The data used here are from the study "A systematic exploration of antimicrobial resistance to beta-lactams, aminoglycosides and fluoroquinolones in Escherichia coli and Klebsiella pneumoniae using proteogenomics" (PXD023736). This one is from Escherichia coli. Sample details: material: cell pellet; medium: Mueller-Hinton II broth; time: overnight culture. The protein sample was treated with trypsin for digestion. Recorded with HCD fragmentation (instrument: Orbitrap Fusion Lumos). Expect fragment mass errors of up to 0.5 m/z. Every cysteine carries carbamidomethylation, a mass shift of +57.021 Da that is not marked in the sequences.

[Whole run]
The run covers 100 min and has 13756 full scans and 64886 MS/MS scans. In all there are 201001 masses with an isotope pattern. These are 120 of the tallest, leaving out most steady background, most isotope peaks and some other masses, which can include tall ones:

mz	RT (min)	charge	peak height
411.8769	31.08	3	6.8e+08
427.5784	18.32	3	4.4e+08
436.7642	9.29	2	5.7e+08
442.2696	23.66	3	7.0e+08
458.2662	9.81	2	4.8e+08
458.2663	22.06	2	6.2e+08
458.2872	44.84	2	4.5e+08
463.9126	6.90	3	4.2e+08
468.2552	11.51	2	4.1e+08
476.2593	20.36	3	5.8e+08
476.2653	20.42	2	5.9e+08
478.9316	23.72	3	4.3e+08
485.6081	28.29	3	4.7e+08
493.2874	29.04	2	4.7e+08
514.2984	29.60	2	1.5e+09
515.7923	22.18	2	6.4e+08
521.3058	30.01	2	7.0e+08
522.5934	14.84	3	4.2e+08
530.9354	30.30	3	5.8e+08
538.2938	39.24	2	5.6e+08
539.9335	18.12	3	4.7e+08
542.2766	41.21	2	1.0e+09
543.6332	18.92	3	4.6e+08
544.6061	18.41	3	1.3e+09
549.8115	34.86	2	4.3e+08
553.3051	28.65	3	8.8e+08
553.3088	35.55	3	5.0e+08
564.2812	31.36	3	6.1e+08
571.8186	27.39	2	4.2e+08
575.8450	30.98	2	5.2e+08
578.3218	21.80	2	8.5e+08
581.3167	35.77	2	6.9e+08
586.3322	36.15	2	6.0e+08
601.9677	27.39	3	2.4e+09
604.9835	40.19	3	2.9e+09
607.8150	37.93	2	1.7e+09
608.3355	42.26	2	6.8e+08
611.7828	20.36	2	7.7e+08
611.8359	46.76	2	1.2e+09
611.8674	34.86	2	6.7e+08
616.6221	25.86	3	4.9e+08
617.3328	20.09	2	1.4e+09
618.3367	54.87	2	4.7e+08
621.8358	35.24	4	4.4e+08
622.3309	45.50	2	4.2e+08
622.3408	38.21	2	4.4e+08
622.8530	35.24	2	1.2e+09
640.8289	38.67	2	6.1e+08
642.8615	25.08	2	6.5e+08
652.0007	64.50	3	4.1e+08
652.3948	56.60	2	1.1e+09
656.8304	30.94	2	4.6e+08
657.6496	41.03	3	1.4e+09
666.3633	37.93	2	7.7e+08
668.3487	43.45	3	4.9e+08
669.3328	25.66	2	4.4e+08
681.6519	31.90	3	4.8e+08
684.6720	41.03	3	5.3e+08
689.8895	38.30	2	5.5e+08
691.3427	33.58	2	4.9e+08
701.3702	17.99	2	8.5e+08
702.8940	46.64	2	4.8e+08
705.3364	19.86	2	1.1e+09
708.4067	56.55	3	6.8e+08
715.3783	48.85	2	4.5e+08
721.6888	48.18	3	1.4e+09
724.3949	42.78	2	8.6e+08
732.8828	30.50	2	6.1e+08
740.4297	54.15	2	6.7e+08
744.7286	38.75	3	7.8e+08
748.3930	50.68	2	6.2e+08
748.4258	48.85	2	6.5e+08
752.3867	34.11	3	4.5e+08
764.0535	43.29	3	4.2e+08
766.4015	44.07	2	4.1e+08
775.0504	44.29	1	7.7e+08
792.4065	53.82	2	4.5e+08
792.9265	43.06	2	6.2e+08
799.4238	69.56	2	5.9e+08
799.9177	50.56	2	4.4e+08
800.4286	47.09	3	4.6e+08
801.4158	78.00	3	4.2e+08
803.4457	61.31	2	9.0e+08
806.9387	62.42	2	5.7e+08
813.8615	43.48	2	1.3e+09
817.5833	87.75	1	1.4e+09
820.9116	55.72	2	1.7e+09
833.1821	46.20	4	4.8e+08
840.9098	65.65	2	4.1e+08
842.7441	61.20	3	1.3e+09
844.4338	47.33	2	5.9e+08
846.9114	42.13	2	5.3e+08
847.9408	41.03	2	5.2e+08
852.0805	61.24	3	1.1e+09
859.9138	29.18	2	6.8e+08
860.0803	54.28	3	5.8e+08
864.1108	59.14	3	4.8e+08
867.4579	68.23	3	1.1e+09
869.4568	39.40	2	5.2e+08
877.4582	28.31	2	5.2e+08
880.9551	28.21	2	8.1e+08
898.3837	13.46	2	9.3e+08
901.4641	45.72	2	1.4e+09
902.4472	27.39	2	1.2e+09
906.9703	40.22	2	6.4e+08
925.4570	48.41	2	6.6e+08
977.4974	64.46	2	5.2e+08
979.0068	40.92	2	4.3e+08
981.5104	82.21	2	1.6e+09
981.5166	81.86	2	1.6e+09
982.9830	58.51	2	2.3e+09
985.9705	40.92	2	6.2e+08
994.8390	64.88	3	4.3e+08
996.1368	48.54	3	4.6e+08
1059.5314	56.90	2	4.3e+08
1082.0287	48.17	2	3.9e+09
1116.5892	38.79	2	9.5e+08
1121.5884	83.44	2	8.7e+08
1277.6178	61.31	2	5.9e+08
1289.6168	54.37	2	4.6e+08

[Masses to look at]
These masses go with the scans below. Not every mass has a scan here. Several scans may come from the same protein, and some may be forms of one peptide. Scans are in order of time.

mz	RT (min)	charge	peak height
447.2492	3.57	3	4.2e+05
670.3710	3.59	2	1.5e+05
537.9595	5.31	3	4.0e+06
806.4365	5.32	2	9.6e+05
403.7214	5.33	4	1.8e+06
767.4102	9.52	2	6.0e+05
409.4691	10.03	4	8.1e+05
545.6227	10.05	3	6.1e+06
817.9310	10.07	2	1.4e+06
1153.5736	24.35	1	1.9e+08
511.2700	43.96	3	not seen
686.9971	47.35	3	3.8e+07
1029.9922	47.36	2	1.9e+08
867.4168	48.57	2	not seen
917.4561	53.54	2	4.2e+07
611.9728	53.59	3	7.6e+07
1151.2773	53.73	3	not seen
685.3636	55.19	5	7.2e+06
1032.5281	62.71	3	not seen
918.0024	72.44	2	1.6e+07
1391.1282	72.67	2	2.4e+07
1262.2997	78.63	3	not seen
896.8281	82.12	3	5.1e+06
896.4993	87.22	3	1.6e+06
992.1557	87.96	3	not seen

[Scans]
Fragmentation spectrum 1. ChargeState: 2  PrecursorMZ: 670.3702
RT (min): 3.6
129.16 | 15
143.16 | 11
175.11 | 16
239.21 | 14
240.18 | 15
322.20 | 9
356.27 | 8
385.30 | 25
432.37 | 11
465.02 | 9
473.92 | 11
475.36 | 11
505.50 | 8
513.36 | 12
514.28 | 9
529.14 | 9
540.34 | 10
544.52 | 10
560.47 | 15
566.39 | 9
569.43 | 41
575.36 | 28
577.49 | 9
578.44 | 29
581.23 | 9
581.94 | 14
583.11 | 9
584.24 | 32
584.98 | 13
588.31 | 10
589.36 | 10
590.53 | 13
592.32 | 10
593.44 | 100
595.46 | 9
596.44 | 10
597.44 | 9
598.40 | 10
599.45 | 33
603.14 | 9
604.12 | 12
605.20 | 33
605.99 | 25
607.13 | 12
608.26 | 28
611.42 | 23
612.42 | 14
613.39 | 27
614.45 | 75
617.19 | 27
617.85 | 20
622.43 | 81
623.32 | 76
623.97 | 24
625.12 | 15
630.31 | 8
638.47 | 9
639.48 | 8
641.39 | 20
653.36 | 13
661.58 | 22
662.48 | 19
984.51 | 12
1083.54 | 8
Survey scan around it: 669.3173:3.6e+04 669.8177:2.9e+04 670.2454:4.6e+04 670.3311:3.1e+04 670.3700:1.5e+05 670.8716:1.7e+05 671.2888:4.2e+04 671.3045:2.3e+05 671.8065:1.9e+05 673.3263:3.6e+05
What it could be:
  QKVTDVEGKHAK | highly likely, 90%
From: Elongation factor G (fusA, P0A6N0)
Peak identities:
* 129.16 = y1-H2O
* 239.21 = b2-H2O
* 240.18 = b2-NH3
* 356.27 = b3
* 540.34 = y5
* 653.36 = b6-H2O
* 661.58 = p-H2O++
* 984.51 = y9
* 1083.54 = y10

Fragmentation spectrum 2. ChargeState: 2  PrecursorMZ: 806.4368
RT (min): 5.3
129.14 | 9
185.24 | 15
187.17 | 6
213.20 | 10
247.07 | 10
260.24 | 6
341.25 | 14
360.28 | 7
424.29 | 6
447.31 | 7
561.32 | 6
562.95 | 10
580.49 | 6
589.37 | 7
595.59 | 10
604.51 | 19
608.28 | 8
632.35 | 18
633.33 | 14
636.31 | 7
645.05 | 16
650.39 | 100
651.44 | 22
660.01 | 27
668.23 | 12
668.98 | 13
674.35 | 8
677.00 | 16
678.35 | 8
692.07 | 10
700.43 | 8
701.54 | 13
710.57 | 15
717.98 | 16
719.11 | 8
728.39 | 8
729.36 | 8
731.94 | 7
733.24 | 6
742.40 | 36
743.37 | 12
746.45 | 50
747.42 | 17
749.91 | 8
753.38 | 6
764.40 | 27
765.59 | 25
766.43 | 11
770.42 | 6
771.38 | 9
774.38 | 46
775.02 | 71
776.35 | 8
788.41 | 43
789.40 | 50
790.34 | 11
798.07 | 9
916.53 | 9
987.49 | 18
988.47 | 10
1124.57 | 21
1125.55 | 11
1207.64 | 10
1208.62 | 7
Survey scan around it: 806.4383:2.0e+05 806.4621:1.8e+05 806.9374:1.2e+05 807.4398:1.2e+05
What it could be:
  IVQM(ox)HANKREEIK | highly likely, 90%
From: Elongation factor G (fusA, P0A6N0)
Peak identities:
* 129.14 = y1-H2O
* 185.24 = a2
* 213.20 = b2
* 260.24 = y2
* 341.25 = b3
* 562.95 = y9++
* 608.28 = b5-NH3
* 636.31 = y10++
* 674.35 = y5
* 677.00 = b11++
* 678.35 = b6-H2O
* 700.43 = y11++
* 749.91 = y12++
* 916.53 = y7
* 987.49 = y8
* 988.47 = y8 iso1
* 1124.57 = y9
* 1125.55 = y9 iso1

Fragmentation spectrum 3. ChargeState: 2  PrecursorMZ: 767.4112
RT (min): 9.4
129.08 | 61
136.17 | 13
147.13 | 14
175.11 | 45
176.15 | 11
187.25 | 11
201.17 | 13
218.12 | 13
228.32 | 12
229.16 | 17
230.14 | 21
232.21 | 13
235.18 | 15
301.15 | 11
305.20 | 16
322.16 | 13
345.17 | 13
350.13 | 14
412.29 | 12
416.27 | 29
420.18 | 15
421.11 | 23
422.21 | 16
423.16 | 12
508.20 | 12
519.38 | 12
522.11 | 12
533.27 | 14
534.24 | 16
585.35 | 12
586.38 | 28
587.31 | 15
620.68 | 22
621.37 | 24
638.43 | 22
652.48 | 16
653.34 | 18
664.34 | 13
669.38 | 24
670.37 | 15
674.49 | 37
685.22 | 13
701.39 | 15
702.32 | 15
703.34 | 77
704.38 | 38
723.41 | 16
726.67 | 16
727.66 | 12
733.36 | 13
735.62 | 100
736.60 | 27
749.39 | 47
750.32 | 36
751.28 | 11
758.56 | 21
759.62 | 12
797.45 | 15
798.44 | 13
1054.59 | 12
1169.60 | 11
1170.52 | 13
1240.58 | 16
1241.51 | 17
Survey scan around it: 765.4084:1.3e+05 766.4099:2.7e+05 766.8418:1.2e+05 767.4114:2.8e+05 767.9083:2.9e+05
What it could be:
  TKADQEKM(ox)GLALGR | more likely than not, 65%
  KTADQEKM(ox)GLALGR | less likely, 25%
These differ by one swap of neighbours.
From: Elongation factor G (fusA, P0A6N0), if the peptide is right
Peak identities (first sequence):
* 175.11 = y1
* 230.14 = b2
* 232.21 = y2
* 301.15 = b3
* 345.17 = y3
* 416.27 = y4 or b4
* 586.38 = y6
* 733.36 = y7
* 758.56 = p-H2O++

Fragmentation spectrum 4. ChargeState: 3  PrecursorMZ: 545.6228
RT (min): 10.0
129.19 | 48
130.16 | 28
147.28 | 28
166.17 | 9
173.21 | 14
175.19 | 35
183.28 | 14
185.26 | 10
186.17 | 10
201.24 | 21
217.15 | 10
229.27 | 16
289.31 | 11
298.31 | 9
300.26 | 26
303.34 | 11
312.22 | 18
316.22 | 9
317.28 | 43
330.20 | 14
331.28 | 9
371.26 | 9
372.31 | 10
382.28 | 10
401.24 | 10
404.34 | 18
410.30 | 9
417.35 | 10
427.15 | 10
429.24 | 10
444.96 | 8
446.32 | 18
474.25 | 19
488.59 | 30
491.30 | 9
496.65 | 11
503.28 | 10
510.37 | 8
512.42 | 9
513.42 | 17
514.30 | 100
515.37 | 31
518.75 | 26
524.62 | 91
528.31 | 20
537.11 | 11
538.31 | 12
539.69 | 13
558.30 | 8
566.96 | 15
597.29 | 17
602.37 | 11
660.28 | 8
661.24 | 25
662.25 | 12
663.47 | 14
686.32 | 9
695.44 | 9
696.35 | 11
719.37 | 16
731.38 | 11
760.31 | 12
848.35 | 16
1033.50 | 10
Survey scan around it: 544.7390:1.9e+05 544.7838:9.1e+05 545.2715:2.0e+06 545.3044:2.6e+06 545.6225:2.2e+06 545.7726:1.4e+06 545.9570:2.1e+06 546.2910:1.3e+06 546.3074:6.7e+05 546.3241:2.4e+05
What it could be:
  RGM(ox)LKGQESEVTGVK | almost certain, 99%
From: Elongation factor G (fusA, P0A6N0)
Peak identities:
* 129.19 = a1 or y1-H2O
* 147.28 = y1
* 186.17 = a2
* 303.34 = y3
* 330.20 = b6++
* 404.34 = y4
* 474.25 = b4
* 503.28 = y5
* 539.69 = p-H2O+++
* 566.96 = b10++
* 602.37 = b5
* 695.44 = b13++
* 719.37 = y7
* 848.35 = y8
* 1033.50 = y10

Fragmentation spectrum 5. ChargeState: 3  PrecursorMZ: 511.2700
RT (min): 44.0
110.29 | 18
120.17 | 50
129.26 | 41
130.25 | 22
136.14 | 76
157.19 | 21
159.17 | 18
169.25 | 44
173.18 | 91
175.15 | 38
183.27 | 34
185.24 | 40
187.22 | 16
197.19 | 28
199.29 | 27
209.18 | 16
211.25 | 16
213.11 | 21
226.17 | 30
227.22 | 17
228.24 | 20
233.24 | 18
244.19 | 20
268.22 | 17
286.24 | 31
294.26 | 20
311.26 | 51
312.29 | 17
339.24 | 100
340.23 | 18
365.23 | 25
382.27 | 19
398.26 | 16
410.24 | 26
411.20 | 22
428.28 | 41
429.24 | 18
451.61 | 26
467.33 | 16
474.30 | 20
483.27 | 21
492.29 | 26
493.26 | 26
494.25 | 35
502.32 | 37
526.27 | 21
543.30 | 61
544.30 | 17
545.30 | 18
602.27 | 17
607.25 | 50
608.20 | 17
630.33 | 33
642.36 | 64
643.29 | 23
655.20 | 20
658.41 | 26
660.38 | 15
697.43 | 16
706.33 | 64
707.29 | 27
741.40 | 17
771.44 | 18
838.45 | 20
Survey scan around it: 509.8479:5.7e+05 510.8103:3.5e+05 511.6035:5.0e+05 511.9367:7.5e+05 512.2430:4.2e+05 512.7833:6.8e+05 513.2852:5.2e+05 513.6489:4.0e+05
What it could be:
  AGPLAGYPVVDM(ox)GIR | almost certain, 99%
From: Elongation factor G (fusA, P0A6N0)
Peak identities:
* 136.14 = imm(Y)
* 173.18 = y3++
* 175.15 = y1
* 226.17 = b3
* 339.24 = b4
* 382.27 = a5
* 410.24 = b5
* 467.33 = b6
* 474.30 = y4-H2O
* 492.29 = y4
* 607.25 = y5
* 608.20 = y5 iso1
* 630.33 = b7
* 706.33 = y6
* 707.29 = y6 iso1

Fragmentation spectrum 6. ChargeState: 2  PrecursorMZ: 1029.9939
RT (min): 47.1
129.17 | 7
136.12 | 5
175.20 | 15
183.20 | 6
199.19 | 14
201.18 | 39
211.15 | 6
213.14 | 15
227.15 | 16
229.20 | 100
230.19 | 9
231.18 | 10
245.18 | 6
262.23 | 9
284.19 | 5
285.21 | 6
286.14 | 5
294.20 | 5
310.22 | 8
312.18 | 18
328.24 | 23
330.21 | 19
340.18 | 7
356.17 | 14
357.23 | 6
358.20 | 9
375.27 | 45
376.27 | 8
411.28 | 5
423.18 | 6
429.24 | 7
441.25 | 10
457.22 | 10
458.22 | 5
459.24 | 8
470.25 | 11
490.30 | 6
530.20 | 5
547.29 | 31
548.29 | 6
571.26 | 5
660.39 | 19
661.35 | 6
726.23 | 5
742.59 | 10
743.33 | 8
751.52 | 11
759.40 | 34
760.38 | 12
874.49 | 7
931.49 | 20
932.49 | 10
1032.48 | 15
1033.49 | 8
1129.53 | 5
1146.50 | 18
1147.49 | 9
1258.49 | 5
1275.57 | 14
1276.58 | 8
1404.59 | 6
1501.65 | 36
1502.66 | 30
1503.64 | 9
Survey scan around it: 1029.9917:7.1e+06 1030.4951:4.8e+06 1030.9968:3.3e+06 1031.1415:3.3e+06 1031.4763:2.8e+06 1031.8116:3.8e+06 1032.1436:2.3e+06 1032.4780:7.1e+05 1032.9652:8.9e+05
What it could be:
  VEVETPEENTGDVIGDLSR | almost certain, 99%
From: Elongation factor G (fusA, P0A6N0)
Peak identities:
* 175.20 = y1
* 201.18 = a2
* 211.15 = b2-H2O
* 229.20 = b2
* 245.18 = y2-NH3
* 262.23 = y2
* 310.22 = b3-H2O
* 328.24 = b3
* 358.20 = y3-NH3
* 375.27 = y3
* 376.27 = y3 iso1
* 429.24 = a4
* 457.22 = b4
* 490.30 = y4
* 547.29 = y5
* 548.29 = y5 iso1
* 660.39 = y6
* 661.35 = y6 iso1
* 751.52 = y14++
* 759.40 = y7
* 760.38 = y7 iso1
* 874.49 = y8
* 931.49 = y9
* 932.49 = y9 iso1
* 1032.48 = y10
* 1033.49 = y10 iso1
* 1129.53 = y11-NH3
* 1146.50 = y11
* 1147.49 = y11 iso1
* 1275.57 = y12
* 1276.58 = y12 iso1
* 1404.59 = y13
* 1501.65 = y14
* 1502.66 = y14 iso1

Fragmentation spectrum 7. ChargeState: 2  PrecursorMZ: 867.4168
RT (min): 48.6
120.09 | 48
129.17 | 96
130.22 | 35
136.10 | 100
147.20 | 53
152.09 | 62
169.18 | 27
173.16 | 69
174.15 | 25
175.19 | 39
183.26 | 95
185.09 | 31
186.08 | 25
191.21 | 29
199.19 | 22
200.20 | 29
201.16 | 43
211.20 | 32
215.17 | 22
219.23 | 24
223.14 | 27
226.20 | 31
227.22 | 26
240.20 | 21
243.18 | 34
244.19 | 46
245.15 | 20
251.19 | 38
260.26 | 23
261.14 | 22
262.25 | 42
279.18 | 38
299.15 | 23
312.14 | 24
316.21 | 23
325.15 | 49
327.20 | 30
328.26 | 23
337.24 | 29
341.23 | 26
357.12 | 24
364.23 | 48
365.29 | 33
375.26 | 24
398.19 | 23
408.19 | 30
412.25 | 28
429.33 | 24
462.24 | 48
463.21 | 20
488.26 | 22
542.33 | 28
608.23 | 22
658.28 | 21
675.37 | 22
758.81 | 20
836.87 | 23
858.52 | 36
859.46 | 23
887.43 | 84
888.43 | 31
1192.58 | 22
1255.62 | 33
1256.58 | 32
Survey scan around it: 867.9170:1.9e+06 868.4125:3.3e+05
What it could be:
  YDEAPSNVAQ(deam)AVIEAR | highly likely, 95%
From: Elongation factor G (fusA, P0A6N0)
Peak identities:
* 175.19 = y1
* 251.19 = a2
* 279.18 = b2
* 375.26 = y3
* 408.19 = b3
* 488.26 = y4
* 658.28 = y6
* 1255.62 = y12
* 1256.58 = y12 iso1

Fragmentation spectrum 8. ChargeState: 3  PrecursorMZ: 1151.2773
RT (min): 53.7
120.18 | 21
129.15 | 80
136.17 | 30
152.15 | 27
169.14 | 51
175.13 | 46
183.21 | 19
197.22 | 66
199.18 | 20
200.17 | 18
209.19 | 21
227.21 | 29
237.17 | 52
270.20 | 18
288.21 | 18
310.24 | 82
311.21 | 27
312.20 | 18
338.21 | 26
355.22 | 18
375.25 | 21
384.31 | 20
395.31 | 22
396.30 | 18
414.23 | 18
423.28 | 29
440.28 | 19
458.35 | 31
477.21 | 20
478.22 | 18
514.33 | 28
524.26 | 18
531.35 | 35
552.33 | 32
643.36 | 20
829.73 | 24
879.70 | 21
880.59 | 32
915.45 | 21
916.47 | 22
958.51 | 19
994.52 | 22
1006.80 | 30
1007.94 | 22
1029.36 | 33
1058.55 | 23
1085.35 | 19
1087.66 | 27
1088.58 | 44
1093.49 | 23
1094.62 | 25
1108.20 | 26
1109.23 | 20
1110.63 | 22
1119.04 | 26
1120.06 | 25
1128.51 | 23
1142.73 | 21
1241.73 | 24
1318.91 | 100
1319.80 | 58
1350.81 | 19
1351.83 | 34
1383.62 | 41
What it could be:
  AKPVLLEPIM(ox)KVEVETPEENTGDVIGDLSRR as its M+1 isotope | more likely than not, 80%
  AKPVLLEPIM(ox)KVEVETPEEN(deam)TGDVIGDLSRR | less likely, 5%
  none of these | less likely, 15%
Either deamidation, or the instrument picked a heavier isotope.
From: Elongation factor G (fusA, P0A6N0)
Peak identities (first sequence):
* 175.13 = y1
* 183.21 = b2-NH3
* 458.35 = y8++
* 514.33 = y4-NH3
* 531.35 = y4
* 829.73 = y15++
* 915.45 = y8
* 1058.55 = y19++
* 1087.66 = y10
* 1108.20 = y20++
* 1350.81 = y24++

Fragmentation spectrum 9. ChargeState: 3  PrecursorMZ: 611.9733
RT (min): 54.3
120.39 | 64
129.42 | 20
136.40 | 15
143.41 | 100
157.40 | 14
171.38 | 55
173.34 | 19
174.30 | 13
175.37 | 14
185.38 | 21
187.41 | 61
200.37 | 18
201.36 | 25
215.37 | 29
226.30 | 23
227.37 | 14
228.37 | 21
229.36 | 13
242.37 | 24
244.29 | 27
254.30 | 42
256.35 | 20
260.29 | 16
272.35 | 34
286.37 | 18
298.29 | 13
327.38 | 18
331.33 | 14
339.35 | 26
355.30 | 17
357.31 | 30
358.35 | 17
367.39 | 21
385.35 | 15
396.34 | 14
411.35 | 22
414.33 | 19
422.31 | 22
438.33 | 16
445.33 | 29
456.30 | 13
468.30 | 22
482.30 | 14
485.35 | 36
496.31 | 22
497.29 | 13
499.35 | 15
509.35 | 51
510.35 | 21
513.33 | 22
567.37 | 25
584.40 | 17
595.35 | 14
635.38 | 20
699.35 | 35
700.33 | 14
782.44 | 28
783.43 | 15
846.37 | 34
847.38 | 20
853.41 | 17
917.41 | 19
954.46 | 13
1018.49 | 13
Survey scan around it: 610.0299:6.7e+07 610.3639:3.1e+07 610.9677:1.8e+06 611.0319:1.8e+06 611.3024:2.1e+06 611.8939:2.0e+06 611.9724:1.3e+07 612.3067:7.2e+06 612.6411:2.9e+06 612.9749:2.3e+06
What it could be:
  GITITSAATTAFW(kyn)SGM(ox)AK | highly likely, 90%
From: Elongation factor G (fusA, P0A6N0)
Peak identities:
* 120.39 = imm(F)
* 143.41 = a2
* 171.38 = b2
* 244.29 = a3
* 254.30 = b3-H2O
* 272.35 = b3
* 367.39 = b4-H2O
* 385.35 = b4
* 422.31 = y4
* 468.30 = b5-H2O
* 509.35 = y5
* 510.35 = y5 iso1
* 699.35 = y6
* 700.33 = y6 iso1
* 846.37 = y7
* 847.38 = y7 iso1
* 917.41 = y8
* 1018.49 = y9

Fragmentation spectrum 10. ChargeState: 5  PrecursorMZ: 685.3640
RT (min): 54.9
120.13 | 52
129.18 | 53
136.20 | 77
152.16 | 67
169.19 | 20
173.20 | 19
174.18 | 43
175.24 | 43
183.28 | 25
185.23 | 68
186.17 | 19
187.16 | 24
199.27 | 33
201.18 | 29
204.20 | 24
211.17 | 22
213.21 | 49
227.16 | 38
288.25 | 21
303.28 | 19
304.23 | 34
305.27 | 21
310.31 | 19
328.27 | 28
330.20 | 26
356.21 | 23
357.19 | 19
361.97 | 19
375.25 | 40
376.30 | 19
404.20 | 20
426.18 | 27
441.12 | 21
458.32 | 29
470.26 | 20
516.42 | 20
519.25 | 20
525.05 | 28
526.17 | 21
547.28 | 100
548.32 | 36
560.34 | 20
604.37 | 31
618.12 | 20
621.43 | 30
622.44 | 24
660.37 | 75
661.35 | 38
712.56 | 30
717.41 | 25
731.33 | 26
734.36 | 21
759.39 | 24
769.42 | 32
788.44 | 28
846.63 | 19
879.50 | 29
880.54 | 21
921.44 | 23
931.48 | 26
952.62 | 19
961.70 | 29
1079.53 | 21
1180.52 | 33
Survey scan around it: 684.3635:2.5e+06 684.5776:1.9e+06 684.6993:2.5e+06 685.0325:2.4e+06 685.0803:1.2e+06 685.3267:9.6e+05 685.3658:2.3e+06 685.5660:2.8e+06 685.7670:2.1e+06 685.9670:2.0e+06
Relative to scan 6, the neutral mass is about 1363.81 Da heavier. Recurring here: that scan's y3, y5, y6, y7 and y9.
What it could be:
  KAKPVLLEPIM(ox)KVEVETPEENTGDVIGDLSR | highly likely, 90%
From: Elongation factor G (fusA, P0A6N0)
Peak identities:
* 213.21 = b4++
* 310.31 = b3-H2O or b6-H2O++
* 328.27 = b3
* 375.25 = y3
* 547.28 = y5
* 548.32 = y5 iso1
* 660.37 = y6
* 661.35 = y6 iso1
* 759.39 = y7
* 846.63 = b15++
* 879.50 = b8
* 880.54 = b8 iso1
* 931.48 = y9
* 952.62 = b17-H2O++
* 961.70 = b17++

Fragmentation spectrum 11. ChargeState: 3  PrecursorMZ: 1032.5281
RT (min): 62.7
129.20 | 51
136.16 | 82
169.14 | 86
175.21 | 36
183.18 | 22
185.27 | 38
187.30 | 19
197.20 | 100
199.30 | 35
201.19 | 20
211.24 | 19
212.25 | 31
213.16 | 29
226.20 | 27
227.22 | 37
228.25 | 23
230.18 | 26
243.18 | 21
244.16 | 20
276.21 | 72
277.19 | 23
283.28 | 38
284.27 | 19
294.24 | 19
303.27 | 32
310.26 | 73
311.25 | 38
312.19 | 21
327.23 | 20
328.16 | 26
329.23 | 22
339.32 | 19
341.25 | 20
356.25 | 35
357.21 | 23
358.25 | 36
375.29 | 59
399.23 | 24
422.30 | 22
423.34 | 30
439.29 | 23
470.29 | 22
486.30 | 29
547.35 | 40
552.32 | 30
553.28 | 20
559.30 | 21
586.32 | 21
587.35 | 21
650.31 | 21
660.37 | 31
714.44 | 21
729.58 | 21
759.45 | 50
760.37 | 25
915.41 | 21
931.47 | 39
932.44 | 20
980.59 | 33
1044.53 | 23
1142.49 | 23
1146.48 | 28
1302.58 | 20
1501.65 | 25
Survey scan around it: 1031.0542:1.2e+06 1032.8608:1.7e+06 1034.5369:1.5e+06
Relative to scan 10, the neutral mass is about 327.22 Da lighter. The peaks in common include scan 10's y3, y5, y6, y7 and y9. Moved by the same mass: scan 10's b8 to 552.32 (b5 here).
What it could be:
  PVLLEPIM(ox)KVEVETPEENTGDVIGDLSR | highly likely, 90%
From: Elongation factor G (fusA, P0A6N0)
Peak identities:
* 169.14 = a2
* 175.21 = y1
* 197.20 = b2
* 310.26 = b3
* 358.25 = y3-NH3
* 375.29 = y3
* 423.34 = b4
* 547.35 = y5
* 552.32 = b5
* 660.37 = y6
* 759.45 = y7
* 760.37 = y7 iso1
* 931.47 = y9
* 932.44 = y9 iso1
* 980.59 = y18++
* 1146.48 = y11
* 1501.65 = y14

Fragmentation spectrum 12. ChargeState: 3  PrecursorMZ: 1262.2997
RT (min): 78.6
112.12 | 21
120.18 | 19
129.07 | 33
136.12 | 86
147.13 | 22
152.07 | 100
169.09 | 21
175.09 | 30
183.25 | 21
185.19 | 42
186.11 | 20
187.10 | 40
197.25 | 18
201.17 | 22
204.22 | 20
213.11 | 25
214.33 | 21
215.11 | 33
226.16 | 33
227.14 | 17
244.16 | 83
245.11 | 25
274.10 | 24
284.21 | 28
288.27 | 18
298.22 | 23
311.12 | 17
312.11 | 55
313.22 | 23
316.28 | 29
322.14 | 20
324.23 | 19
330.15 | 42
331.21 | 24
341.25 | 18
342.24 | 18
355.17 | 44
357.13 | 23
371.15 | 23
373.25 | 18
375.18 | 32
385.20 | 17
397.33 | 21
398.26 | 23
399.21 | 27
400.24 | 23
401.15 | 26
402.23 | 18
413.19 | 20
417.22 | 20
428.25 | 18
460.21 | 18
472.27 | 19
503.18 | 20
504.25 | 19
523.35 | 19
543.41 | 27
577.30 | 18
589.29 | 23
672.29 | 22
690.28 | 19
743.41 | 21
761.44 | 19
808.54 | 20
What it could be:
  DVTTGDTLCDPDAPIILERM(ox)EFPEPVISIAVEPK as its M+1 isotope | highly likely, 90%
From: Elongation factor G (fusA, P0A6N0)
Peak identities:
* 120.18 = imm(F)
* 129.07 = y1-H2O
* 147.13 = y1
* 187.10 = a2
* 215.11 = b2
* 226.16 = y2-H2O
* 244.16 = y2
* 288.27 = a3
* 298.22 = b3-H2O
* 316.28 = b3
* 373.25 = y3
* 399.21 = b4-H2O
* 417.22 = b4
* 472.27 = y4
* 543.41 = y5
* 589.29 = b6
* 672.29 = b7-H2O
* 690.28 = b7
* 743.41 = y7

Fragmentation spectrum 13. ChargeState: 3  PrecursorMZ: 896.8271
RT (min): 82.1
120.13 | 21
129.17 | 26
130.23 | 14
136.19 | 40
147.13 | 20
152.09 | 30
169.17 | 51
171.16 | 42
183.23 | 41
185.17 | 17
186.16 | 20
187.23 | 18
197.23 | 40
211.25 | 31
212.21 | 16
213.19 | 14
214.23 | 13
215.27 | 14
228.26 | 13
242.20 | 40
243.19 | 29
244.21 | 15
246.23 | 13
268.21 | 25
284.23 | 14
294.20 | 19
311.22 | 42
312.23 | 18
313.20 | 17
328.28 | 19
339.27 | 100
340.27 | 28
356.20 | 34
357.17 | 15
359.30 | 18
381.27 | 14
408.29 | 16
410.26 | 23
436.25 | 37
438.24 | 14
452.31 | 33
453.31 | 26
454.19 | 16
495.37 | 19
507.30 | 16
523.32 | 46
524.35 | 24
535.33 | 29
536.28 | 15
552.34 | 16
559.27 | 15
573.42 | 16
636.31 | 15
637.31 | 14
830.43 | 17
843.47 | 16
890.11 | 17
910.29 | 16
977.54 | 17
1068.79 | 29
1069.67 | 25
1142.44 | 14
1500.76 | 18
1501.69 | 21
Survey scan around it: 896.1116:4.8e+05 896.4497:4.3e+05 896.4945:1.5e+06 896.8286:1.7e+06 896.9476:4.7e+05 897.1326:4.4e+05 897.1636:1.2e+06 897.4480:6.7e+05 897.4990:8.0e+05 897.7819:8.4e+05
What it could be:
  LGANPVPLQLAIGAEEHFTGVVDLVK as its M+1 isotope | about even, 55%
  LGAN(deam)PVPLQLAIGAEEHFTGVVDLVK | less likely, 10%
  LGANPVPLQ(deam)LAIGAEEHFTGVVDLVK | less likely, 10%
  none of these | less likely, 25%
From: Elongation factor G (fusA, P0A6N0), if the peptide is right
Peak identities (first sequence):
* 120.13 = imm(F)
* 129.17 = y1-H2O
* 147.13 = y1
* 171.16 = b2
* 228.26 = y2-H2O
* 242.20 = b3
* 246.23 = y2
* 339.27 = b4-NH3
* 356.20 = b4
* 359.30 = y3
* 436.25 = b5-NH3
* 535.33 = b6-NH3
* 552.34 = b6
* 573.42 = y5
* 830.43 = y8
* 977.54 = y9
* 1068.79 = y20++
* 1500.76 = y14

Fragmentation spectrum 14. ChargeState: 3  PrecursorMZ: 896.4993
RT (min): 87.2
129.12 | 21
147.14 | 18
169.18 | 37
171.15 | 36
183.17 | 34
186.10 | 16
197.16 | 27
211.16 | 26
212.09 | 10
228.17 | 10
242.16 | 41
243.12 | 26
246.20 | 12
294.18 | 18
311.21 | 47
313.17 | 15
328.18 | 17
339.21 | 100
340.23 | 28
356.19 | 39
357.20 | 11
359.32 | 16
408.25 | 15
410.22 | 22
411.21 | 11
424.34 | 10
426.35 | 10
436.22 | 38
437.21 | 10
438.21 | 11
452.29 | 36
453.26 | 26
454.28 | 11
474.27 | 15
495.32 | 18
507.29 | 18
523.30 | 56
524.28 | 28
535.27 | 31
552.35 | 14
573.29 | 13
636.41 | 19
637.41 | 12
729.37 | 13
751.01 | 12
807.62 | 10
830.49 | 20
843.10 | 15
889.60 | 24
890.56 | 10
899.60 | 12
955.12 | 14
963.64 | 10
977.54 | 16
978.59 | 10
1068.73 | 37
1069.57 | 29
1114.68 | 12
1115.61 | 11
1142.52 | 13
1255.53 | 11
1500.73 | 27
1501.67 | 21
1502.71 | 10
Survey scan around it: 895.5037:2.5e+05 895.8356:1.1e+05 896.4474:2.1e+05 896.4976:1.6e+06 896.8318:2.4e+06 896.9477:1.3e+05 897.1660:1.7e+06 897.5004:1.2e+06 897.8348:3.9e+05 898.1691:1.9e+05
What it could be:
  LGANPVPLQLAIGAEEHFTGVVDLVK | almost certain, 99%
From: Elongation factor G (fusA, P0A6N0)
Peak identities:
* 129.12 = y1-H2O
* 147.14 = y1
* 171.15 = b2
* 228.17 = y2-H2O
* 242.16 = b3
* 246.20 = y2
* 328.18 = a4
* 339.21 = b4-NH3
* 356.19 = b4
* 357.20 = b4 iso1
* 359.32 = y3
* 436.22 = b5-NH3
* 437.21 = b5-NH3 iso1
* 474.27 = y4
* 535.27 = b6-NH3
* 552.35 = b6
* 573.29 = y5
* 729.37 = y7
* 751.01 = y14++
* 807.62 = y15++
* 830.49 = y8
* 843.10 = y16++
* 899.60 = y17++
* 963.64 = y18++
* 977.54 = y9
* 978.59 = y9 iso1
* 1068.73 = y20++
* 1114.68 = y10
* 1500.73 = y14
* 1501.67 = y14 iso1

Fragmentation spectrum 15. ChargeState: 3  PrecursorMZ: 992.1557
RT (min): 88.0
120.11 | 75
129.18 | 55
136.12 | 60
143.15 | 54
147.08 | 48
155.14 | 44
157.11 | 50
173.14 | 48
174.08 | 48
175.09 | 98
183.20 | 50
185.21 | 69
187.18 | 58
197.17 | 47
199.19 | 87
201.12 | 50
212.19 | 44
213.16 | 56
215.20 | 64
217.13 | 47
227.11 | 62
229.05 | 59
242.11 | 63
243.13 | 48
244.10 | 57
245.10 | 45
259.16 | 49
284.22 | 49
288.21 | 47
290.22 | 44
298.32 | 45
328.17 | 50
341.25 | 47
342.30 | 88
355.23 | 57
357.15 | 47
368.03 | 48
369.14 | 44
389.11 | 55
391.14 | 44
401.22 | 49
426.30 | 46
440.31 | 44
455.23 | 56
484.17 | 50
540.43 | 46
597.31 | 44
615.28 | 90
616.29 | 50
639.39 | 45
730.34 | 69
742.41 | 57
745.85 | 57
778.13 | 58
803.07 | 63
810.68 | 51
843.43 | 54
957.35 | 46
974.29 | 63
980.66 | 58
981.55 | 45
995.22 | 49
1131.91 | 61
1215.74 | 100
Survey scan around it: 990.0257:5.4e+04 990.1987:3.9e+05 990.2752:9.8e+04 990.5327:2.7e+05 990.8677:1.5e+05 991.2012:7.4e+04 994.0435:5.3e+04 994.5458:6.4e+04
What it could be:
  VW(kyn)TDEESNQTIIAGM(ox)GELHLDIIVDR | less likely, 30%
  none of these | more likely than not, 70%
From: Elongation factor G (fusA, P0A6N0), if the peptide is right
Peak identities:
* 157.11 = y1-H2O
* 175.09 = y1
* 290.22 = y2 or b2
* 389.11 = y3
* 391.14 = b3
* 615.28 = y5
* 730.34 = y6
* 742.41 = y13++
* 778.13 = y14++
* 843.43 = y7
* 980.66 = y8
* 981.55 = y8 iso1

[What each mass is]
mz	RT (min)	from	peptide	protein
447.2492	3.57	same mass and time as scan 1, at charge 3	QKVTDVEGKHAK	fusA
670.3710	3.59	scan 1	QKVTDVEGKHAK	fusA
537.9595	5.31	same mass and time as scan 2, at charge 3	IVQM(ox)HANKREEIK	fusA
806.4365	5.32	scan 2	IVQM(ox)HANKREEIK	fusA
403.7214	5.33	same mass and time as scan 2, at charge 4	IVQM(ox)HANKREEIK	fusA
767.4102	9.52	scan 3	TKADQEKM(ox)GLALGR (uncertain)	fusA, if the peptide is right
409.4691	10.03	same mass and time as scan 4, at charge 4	RGM(ox)LKGQESEVTGVK	fusA
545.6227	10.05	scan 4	RGM(ox)LKGQESEVTGVK	fusA
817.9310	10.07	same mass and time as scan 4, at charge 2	RGM(ox)LKGQESEVTGVK	fusA
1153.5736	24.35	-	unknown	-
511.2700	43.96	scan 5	AGPLAGYPVVDM(ox)GIR	fusA
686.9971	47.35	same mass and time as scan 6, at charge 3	VEVETPEENTGDVIGDLSR	fusA
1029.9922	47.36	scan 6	VEVETPEENTGDVIGDLSR	fusA
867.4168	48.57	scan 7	YDEAPSNVAQ(deam)AVIEAR	fusA
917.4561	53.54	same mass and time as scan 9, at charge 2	GITITSAATTAFW(kyn)SGM(ox)AK	fusA
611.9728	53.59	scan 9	GITITSAATTAFW(kyn)SGM(ox)AK	fusA
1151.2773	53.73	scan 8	AKPVLLEPIM(ox)KVEVETPEENTGDVIGDLSRR as its M+1 isotope (uncertain)	fusA
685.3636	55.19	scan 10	KAKPVLLEPIM(ox)KVEVETPEENTGDVIGDLSR	fusA
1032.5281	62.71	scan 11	PVLLEPIM(ox)KVEVETPEENTGDVIGDLSR	fusA
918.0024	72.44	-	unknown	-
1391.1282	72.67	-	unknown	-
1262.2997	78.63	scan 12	DVTTGDTLCDPDAPIILERM(ox)EFPEPVISIAVEPK as its M+1 isotope	fusA
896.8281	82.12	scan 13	LGANPVPLQLAIGAEEHFTGVVDLVK as its M+1 isotope (uncertain)	fusA, if the peptide is right
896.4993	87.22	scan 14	LGANPVPLQLAIGAEEHFTGVVDLVK	fusA
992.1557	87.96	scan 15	VW(kyn)TDEESNQTIIAGM(ox)GELHLDIIVDR (only a guess)	fusA, if the peptide is right

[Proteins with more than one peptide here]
- Scans 1, 2, 4, 5, 6, 7, 8, 9, 10, 11, 12 and 14: 12 peptides of Elongation factor G (fusA, P0A6N0). These scans cover residues 60-77, 162-187, 363-375, 390-423, 496-507, 563-577, 607-653 and 687-702 of its 704 residues. Scans 3, 13 and 15 may belong here too.